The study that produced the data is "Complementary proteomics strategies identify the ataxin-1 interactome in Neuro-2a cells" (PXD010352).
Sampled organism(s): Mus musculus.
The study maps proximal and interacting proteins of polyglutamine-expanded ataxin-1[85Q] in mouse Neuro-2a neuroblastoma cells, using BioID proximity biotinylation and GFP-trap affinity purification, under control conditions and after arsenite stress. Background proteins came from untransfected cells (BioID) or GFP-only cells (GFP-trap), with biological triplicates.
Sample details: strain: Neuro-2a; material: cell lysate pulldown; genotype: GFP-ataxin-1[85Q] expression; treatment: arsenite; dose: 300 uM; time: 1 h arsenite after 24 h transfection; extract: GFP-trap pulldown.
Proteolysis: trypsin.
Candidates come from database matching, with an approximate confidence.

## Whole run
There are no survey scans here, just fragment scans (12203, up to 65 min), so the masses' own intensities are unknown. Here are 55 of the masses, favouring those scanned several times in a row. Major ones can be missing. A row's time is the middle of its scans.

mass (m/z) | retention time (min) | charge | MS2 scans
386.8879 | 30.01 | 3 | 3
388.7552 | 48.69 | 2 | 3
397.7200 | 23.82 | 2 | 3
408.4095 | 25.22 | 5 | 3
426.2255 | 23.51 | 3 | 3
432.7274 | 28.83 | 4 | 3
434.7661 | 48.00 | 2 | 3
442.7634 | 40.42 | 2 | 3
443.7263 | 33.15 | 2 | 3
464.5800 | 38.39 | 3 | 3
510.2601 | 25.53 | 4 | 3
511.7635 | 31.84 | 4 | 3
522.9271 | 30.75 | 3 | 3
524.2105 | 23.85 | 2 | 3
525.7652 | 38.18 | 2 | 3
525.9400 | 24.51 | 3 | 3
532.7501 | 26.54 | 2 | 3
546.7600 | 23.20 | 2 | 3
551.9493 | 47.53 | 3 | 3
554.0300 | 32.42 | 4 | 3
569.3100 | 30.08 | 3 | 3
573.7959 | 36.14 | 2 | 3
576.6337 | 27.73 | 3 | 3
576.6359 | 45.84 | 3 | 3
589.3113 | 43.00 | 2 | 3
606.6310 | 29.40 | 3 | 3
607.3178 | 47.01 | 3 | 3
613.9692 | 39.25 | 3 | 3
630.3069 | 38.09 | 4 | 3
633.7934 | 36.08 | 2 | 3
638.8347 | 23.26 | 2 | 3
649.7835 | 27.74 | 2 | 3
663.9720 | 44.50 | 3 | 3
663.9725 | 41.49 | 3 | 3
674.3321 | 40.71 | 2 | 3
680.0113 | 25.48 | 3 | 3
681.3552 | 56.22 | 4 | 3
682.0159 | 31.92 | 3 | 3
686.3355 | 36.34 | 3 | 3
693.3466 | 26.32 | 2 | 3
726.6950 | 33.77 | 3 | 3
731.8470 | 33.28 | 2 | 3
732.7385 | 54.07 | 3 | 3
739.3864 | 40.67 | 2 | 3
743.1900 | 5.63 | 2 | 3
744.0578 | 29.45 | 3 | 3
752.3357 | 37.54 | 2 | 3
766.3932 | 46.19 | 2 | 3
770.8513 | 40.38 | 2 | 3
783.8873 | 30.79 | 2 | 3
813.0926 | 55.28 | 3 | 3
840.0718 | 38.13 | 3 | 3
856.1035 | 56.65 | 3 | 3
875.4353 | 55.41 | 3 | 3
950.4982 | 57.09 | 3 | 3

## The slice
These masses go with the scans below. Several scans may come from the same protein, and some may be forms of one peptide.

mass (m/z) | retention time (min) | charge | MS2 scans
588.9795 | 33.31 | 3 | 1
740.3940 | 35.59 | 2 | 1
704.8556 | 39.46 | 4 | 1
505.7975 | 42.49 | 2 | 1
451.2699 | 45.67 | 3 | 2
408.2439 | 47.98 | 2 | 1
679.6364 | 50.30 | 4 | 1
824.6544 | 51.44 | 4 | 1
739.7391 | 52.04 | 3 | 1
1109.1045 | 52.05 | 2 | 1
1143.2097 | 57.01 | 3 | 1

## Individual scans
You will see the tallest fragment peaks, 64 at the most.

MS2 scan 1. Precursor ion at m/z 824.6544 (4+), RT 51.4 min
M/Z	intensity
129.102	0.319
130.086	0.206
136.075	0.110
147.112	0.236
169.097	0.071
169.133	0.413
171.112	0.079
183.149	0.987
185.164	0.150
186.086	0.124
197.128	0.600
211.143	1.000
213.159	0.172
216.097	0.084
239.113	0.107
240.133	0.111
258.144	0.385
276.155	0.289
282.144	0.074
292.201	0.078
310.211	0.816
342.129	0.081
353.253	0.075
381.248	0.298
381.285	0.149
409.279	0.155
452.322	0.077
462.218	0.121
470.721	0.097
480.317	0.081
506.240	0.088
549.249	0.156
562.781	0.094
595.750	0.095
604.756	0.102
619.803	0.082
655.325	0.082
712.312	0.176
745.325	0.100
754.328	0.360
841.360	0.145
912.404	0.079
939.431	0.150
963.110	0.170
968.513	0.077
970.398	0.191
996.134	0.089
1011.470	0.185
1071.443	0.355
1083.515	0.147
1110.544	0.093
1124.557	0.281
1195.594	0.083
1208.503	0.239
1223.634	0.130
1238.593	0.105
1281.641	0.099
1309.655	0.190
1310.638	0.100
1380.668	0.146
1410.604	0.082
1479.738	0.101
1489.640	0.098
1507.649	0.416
Matched peaks:
147.112: y1+ +K
276.155: y2+ +E
462.218: y4+ +GE
549.249: y5+ +S
712.312: y6+ +Y
841.360: y7+ +E
970.398: y8+ +E
1071.443: y9+ +T
1208.503: y10+ +H
604.756: y10++
1410.604: y12+ +TT
1507.649: y13+ +P
754.328: y13++
939.431: y25+++
963.110: y26+++ +A
996.134: y27+++ +V
197.128: b2+ +VP
310.211: b3+ +L
409.279: b4+ +V
480.317: b5+ +A
129.102: y1-H2O+
130.086: y1-NH3+
258.144: y2-H2O+
595.750: y10-H2O++
1489.640: y13-H2O+
745.325: y13-H2O++
292.201: b3-H2O+
169.133: a2+
381.285: a4+
452.322: a5+
169.097: int AP
171.112: int VA
183.149: int PL-CO
185.164: int LV-CO
186.086: int AN
211.143: int PL
213.159: int LV
239.113: int TH
342.129: int PED
381.248: int PLVA
136.075: immonium Y
Call: VPLVAPEDLRDDVIANAPTTHTEEYSGEEK (confident, 99%)
Protein: Protein arginine N-methyltransferase 5 (Prmt5, Q8CIG8)

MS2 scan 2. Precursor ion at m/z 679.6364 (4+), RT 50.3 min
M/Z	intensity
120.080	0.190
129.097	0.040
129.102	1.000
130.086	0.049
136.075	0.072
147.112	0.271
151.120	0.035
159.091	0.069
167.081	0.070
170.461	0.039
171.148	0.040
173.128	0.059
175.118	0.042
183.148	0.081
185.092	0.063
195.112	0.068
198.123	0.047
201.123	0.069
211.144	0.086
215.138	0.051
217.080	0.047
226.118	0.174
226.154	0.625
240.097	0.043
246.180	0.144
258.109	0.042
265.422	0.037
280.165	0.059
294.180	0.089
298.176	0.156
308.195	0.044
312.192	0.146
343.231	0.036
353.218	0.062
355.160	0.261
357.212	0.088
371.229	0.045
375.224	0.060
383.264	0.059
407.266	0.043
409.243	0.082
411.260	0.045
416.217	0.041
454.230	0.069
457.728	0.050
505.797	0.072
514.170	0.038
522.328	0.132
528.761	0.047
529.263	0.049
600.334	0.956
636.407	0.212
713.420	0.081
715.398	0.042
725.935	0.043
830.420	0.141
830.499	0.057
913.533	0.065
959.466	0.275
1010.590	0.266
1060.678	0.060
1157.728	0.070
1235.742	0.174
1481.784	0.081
Matched peaks:
147.112: y1+ +K
246.180: y2+ +V
375.224: y3+ +E
600.334: y5+ +PQ
713.420: y6+ +I
357.212: y6++
913.533: y8+ +SL
1010.590: y9+ +P
505.797: y9++
1235.742: y11+ +PK
830.499: y15++
371.229: b3+ +KLE
715.398: b6+ +KSE
830.420: b7+ +D
959.466: b8+ +E
528.761: b9++ +P
129.102: y1-H2O+
130.086: y1-NH3+
353.218: b3-H2O+
343.231: a3+
280.165: int PSL-H2O
294.180: int PLT-H2O
298.176: int PSL
308.195: int PPL
312.192: int PLT
355.160: int PQE
409.243: int PPLT
411.260: int PSLI
454.230: int PQEV
522.328: int PPLTL
636.407: int PKPSLI
529.263: b9++ isotope
Call: KLEKSEDEPPLTLPKPSLIPQEVK (confident, 99%)
Protein: Ataxin-1 (Atxn1, P54254)

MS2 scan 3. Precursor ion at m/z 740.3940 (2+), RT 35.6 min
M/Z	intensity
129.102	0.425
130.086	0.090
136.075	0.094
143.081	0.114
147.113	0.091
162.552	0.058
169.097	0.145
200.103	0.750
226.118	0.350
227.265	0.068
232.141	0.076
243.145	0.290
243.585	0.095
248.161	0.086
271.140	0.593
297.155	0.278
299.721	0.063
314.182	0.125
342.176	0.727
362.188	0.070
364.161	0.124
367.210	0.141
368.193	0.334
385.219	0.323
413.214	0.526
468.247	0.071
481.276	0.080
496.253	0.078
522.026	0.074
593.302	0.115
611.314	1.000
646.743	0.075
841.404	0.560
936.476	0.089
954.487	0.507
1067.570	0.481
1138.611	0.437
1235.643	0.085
Matched peaks:
147.113: y1+ +K
248.161: y2+ +T
385.219: y3+ +H
611.314: y5+ +PE
841.404: y7+ +TE
954.487: y8+ +I
1067.570: y9+ +I
1138.611: y10+ +A
143.081: b2+ +AA
200.103: b3+ +G
271.140: b4+ +A
342.176: b5+ +A
413.214: b6+ +A
129.102: y1-H2O+
130.086: y1-NH3+
367.210: y3-H2O+
368.193: y3-NH3+
496.253: y4-H2O+
593.302: y5-H2O+
936.476: y8-H2O+
243.145: a4+
314.182: a5+
364.161: int PEH
Call: AAGAAAIITEPEHTK (confident, 99%)
Protein: Protein RCC2 (Rcc2, Q8BK67)

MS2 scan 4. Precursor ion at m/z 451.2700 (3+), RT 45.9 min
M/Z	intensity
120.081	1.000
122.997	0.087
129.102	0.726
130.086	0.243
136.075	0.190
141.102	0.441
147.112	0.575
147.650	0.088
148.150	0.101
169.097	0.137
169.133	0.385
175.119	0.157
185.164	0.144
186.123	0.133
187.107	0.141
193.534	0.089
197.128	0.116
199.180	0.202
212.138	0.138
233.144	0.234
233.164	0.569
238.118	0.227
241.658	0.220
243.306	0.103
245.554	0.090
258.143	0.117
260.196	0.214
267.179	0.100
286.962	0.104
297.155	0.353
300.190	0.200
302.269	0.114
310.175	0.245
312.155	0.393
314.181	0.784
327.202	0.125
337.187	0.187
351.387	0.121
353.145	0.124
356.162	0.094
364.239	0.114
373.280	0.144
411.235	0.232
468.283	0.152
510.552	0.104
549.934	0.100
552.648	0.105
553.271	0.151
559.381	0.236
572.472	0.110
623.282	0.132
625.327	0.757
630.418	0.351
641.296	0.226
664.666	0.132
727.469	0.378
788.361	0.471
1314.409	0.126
Matched peaks:
147.112: y1+ +K
260.196: y2+ +L
373.280: y3+ +L
559.381: y5+ +SV
630.418: y6+ +A
727.469: y7+ +P
364.239: y7++
186.123: b2+ +KG
314.181: b3+ +Q
411.235: b4+ +P
625.327: b6+ +VD
129.102: y1-H2O+
130.086: y1-NH3+
169.097: b2-NH3+
297.155: b3-NH3+
258.143: int ASV
300.190: int SVL
312.155: int PVD
468.283: int PASVL
Call: KGQPVDPASVLLK (confident, 99%)
Protein: Ataxin-1 (Atxn1, P54254)

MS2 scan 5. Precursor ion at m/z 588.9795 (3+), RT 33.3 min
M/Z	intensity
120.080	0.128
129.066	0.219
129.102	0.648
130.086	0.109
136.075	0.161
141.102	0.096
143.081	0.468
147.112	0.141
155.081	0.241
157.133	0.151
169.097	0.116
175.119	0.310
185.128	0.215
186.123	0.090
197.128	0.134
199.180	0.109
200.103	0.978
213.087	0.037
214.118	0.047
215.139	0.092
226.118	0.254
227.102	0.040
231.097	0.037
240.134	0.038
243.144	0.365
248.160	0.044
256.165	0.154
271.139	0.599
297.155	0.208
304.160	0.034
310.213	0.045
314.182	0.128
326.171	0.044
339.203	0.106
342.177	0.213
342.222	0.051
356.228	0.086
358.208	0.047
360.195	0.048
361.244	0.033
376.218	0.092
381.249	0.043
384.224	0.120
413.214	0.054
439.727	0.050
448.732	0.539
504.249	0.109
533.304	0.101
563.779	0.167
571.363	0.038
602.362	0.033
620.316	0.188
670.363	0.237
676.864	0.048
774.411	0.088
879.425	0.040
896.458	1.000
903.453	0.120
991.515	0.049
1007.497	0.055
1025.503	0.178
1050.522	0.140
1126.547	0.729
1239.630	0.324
Relative to scan 3, the neutral mass is about 285.14 Da heavier. Recurring here: scan 3's b2+, b3+, b4+, b5+ and b6+. Shifted by that mass: scan 3's y2+ to 533.304 (y4+ here), y3+ to 670.363 (y5+ here), y5+ to 896.458 (y7+ here), y7+ to 1126.547 (y9+ here), y8+ to 1239.630 (y10+ here).
Matched peaks:
175.119: y1+ +R
304.160: y2+ +E
533.304: y4+ +TK
670.363: y5+ +H
896.458: y7+ +PE
448.732: y7++
1025.503: y8+ +E
1126.547: y9+ +T
563.779: y9++
1239.630: y10+ +I
620.316: y10++
676.864: y11++ +I
143.081: b2+ +AA
200.103: b3+ +G
271.139: b4+ +A
342.177: b5+ +A
413.214: b6+ +A
879.425: y7-NH3+
439.727: y7-H2O++
1007.497: y8-H2O+
504.249: y8-H2O++
774.411: y14-H2O++
243.144: a4+
314.182: a5+
129.066: int AG
157.133: int AI-CO
185.128: int AI
197.128: int IT-H2O
213.087: int TE-H2O
214.118: int AAA
215.139: int IT
227.102: int EP
231.097: int TE
256.165: int AAI
Call: AAGAAAIITEPEHTKER (confident, 99%)
Protein: Protein RCC2 (Rcc2, Q8BK67)

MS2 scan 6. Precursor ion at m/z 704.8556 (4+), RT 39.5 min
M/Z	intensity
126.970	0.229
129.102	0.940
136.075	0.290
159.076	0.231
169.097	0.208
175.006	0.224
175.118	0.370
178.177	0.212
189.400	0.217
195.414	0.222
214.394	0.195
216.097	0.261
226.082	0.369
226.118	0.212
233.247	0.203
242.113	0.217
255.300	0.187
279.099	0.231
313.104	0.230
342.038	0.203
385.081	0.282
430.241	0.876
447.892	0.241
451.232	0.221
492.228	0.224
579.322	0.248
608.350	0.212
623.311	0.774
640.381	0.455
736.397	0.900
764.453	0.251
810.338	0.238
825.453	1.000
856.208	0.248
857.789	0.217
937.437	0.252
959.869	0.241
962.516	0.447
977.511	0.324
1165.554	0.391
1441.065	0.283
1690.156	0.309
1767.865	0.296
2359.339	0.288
Matched peaks:
175.118: y1+ +R
430.241: y4+ +PGT
640.381: y6+ +PL
825.453: y9+ +GGA
962.516: y10+ +H
169.097: b2+ +AP
623.311: b6+
736.397: b7+ +L
977.511: b10+ +PSG
216.097: int SGA
226.118: int GAP
242.113: int PSG
Call: APPQTQLPSGASSGTGSASATHGGAPLPGTR (fairly confident, 90%)
Protein: Large proline-rich protein BAG6 (Bag6, Q9Z1R2)

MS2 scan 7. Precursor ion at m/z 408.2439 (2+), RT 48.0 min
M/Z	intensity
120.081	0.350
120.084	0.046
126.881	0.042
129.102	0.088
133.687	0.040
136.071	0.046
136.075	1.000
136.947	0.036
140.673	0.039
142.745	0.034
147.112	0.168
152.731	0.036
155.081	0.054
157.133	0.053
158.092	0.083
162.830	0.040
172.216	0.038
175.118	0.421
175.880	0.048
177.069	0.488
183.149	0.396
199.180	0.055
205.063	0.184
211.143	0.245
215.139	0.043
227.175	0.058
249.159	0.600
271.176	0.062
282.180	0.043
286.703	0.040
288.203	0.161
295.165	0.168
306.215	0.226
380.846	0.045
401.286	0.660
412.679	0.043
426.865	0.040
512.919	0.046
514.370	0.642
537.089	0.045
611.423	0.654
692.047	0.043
Matched peaks:
175.118: y1+ +R
288.203: y2+ +L
401.286: y3+ +L
514.370: y4+ +L
611.423: y5+ +P
306.215: y5++
205.063: b2+ +TC
158.092: y1-NH3+
271.176: y2-NH3+
177.069: a2+
183.149: int PL-CO
199.180: int LL-CO
211.143: int PL
227.175: int LL
Call: TCPLLLR (confident, 99%)
Protein: Histone deacetylase complex subunit SAP18 (Sap18, O55128)

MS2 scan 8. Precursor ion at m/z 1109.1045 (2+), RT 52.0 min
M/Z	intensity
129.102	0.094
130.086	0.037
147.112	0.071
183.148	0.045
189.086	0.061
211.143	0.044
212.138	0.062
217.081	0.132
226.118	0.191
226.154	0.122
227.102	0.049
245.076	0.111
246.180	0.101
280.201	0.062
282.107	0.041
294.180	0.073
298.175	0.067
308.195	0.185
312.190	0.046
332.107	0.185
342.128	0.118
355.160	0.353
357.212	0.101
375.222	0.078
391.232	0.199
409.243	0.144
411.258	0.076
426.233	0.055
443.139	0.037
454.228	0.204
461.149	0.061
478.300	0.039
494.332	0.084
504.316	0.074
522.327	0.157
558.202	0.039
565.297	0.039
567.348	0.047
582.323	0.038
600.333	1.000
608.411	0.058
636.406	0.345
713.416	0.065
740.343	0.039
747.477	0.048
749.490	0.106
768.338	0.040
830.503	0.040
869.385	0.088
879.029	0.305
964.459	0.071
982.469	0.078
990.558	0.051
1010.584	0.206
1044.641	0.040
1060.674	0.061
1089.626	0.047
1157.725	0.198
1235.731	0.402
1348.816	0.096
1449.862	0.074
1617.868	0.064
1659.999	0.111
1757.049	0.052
Relative to scan 2, this peptide measures about 498.32 Da lighter. Recurring here: scan 2's y1+, y2+, y3+, y5+, y6+, y9+, y11+ and y15++. Shifted by that mass: scan 2's b6+ to 217.081 (b2+ here), b7+ to 332.107 (b3+ here), b8+ to 461.149 (b4+ here).
Matched peaks:
147.112: y1+ +K
246.180: y2+ +V
375.222: y3+ +E
600.333: y5+ +PQ
713.416: y6+ +I
1010.584: y9+ +PSL
1235.731: y11+ +PK
1348.816: y12+ +L
1449.862: y13+ +T
1659.999: y15+ +PL
830.503: y15++
1757.049: y16+ +P
879.029: y16++
217.081: b2+ +SE
332.107: b3+ +D
461.149: b4+ +E
558.202: b5+ +P
768.338: b7+ +PL
869.385: b8+ +T
982.469: b9+ +L
1617.868: b15+
129.102: y1-H2O+
130.086: y1-NH3+
357.212: y3-H2O+
582.323: y5-H2O+
443.139: b4-H2O+
964.459: b9-H2O+
189.086: a2+
740.343: a7+
183.148: int PL-CO
211.143: int PL
226.118: int PQ
226.154: int PK
227.102: int EP
245.076: int ED
294.180: int PLT-H2O
298.175: int PSL
308.195: int PPL
312.190: int PLT
342.128: int DEP
355.160: int PQE
409.243: int PPLT
411.258: int PSLI
454.228: int PQEV
522.327: int PPLTL
636.406: int PKPSLI
Call: SEDEPPLTLPKPSLIPQEVK (confident, 99%)
Protein: Ataxin-1 (Atxn1, P54254)

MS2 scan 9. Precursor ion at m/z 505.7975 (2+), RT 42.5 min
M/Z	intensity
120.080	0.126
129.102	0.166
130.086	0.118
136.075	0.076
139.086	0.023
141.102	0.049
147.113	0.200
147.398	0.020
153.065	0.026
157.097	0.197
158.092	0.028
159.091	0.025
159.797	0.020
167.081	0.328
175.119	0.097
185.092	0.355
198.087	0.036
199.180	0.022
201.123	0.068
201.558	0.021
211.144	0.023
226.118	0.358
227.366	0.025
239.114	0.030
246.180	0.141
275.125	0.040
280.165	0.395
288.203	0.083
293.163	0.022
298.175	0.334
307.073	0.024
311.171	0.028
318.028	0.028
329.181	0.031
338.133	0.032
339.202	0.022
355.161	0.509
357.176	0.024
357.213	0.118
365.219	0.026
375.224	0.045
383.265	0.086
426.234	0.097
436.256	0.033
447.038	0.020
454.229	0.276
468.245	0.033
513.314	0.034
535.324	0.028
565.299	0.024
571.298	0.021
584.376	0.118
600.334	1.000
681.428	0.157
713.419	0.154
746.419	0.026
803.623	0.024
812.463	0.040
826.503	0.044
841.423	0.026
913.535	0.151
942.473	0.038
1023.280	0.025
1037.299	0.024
Compared with scan 8, the neutral mass is about 1206.61 Da lighter. Recurring here: scan 8's y1+, y2+, y3+, y5+ and y6+.
Matched peaks:
147.113: y1+ +K
246.180: y2+ +V
375.224: y3+ +E
600.334: y5+ +PQ
713.419: y6+ +I
357.213: y6++
826.503: y7+ +L
913.535: y8+ +S
185.092: b2+ +PS
298.175: b3+ +L
129.102: y1-H2O+
130.086: y1-NH3+
167.081: b2-H2O+
280.165: b3-H2O+
157.097: a2+
201.123: int SL
211.144: int IP
226.118: int PQ
339.202: int IPQ
355.161: int PQE
357.176: int QEV
454.229: int PQEV
468.245: int IPQE
Call: PSLIPQEVK (confident, 99%)
Protein: Ataxin-1 (Atxn1, P54254)

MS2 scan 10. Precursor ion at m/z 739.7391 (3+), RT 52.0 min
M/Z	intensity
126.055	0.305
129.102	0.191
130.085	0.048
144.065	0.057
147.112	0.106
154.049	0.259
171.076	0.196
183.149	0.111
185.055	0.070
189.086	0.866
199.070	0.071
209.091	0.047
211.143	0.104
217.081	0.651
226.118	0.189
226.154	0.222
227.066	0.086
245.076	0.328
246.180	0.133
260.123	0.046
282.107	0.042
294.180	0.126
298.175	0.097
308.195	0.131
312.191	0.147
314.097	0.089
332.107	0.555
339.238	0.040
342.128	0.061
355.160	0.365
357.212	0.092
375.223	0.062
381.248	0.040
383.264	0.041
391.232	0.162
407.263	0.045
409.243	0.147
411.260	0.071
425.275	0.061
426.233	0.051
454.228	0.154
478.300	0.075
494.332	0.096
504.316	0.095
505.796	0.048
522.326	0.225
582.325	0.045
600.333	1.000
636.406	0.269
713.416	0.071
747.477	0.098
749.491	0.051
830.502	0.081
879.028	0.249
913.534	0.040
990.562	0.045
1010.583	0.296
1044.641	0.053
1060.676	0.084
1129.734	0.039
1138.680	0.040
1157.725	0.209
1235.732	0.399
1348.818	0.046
The same neutral mass as scan 8, at another charge and at about the same time. The peaks in common include that scan's y3+, y5+, y6+, y9+, y11+, y12+, y15++ and y16++.
Matched peaks:
147.112: y1+ +K
246.180: y2+ +V
375.223: y3+ +E
600.333: y5+ +PQ
713.416: y6+ +I
357.212: y6++
913.534: y8+ +SL
1010.583: y9+ +P
505.796: y9++
1138.680: y10+ +K
1235.732: y11+ +P
1348.818: y12+ +L
830.502: y15++ +PLT
879.028: y16++ +P
217.081: b2+ +SE
332.107: b3+ +D
129.102: y1-H2O+
130.085: y1-NH3+
582.325: y5-H2O+
199.070: b2-H2O+
314.097: b3-H2O+
189.086: a2+
183.149: int PL-CO
211.143: int PL
226.118: int PQ
226.154: int PK
227.066: int ED-H2O
245.076: int ED
294.180: int PLT-H2O
298.175: int PSL
308.195: int PPL
312.191: int PLT
339.238: int LPK
342.128: int DEP
355.160: int PQE
409.243: int PPLT
411.260: int PSLI
425.275: int PLTL
454.228: int PQEV
522.326: int PPLTL
636.406: int PKPSLI
Call: SEDEPPLTLPKPSLIPQEVK (confident, 99%)
Protein: Ataxin-1 (Atxn1, P54254)

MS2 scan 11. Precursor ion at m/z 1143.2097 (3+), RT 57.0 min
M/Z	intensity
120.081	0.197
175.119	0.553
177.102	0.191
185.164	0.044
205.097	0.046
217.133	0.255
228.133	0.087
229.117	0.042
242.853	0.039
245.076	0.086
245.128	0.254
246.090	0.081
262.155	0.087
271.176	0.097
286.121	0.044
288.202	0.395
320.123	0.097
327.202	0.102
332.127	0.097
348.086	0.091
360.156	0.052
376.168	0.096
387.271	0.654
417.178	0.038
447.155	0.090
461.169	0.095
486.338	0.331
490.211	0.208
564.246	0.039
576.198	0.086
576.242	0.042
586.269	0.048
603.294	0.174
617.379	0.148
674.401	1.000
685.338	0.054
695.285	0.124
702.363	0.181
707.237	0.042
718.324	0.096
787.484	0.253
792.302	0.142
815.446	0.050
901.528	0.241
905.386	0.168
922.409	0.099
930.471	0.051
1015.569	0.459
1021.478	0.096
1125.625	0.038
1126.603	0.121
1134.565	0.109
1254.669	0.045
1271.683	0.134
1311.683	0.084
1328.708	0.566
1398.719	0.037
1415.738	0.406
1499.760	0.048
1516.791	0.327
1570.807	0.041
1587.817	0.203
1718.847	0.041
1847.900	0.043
Matched peaks:
175.119: y1+ +R
288.202: y2+ +I
387.271: y3+ +V
486.338: y4+ +V
617.379: y5+ +M
674.401: y6+ +G
787.484: y7+ +I
901.528: y8+ +N
1015.569: y9+ +N
1271.683: y11+ +QQ
1328.708: y12+ +G
1415.738: y13+ +S
1516.791: y14+ +T
1587.817: y15+ +A
1847.900: y17+ +EM
205.097: b2+ +GF
320.123: b3+ +D
417.178: b4+ +P
564.246: b5+ +F
695.285: b6+ +M
922.409: b8+ +NL
1021.478: b9+ +V
1134.565: b10+ +I
271.176: y2-NH3+
1126.603: y10-NH3+
1254.669: y11-NH3+
1311.683: y12-NH3+
1398.719: y13-NH3+
1499.760: y14-NH3+
1570.807: y15-NH3+
792.302: b7-NH3+
905.386: b8-NH3+
177.102: a2+
217.133: int PF-CO
228.133: int NL
229.117: int ID
245.076: int DE
245.128: int PF
246.090: int MN
327.202: int NLV
332.127: int ECV
348.086: int DEC
360.156: int FDP
376.168: int PFM
447.155: int DECV
461.169: int IDEC
490.211: int PFMN
603.294: int PFMNL
702.363: int PFMNLV
120.081: immonium F
Call: GFDPFMNLVIDECVEMATSGQQNNIGMVVIR (confident, 99%)
Protein: Small nuclear ribonucleoprotein G (Snrpg, P62309)

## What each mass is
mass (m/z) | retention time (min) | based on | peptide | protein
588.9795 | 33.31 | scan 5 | AAGAAAIITEPEHTKER | Rcc2
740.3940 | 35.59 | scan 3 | AAGAAAIITEPEHTK | Rcc2
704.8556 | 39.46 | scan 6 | APPQTQLPSGASSGTGSASATHGGAPLPGTR | Bag6
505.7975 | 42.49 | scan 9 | PSLIPQEVK | Atxn1
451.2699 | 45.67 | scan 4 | KGQPVDPASVLLK | Atxn1
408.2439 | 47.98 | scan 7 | TCPLLLR | Sap18
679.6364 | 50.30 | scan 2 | KLEKSEDEPPLTLPKPSLIPQEVK | Atxn1
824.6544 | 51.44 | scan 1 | VPLVAPEDLRDDVIANAPTTHTEEYSGEEK | Prmt5
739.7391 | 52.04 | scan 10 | SEDEPPLTLPKPSLIPQEVK | Atxn1
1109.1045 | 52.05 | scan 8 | SEDEPPLTLPKPSLIPQEVK | Atxn1
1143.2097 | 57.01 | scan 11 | GFDPFMNLVIDECVEMATSGQQNNIGMVVIR | Snrpg

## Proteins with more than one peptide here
- Scans 2, 4, 8, 9 and 10: 4 peptides of Ataxin-1 (Atxn1, P54254). These scans cover residues 673-685 and 757-780 of its 791 residues.
- Scans 3 and 5: 2 peptides of Protein RCC2 (Rcc2, Q8BK67). These scans cover residues 76-92 of its 520 residues.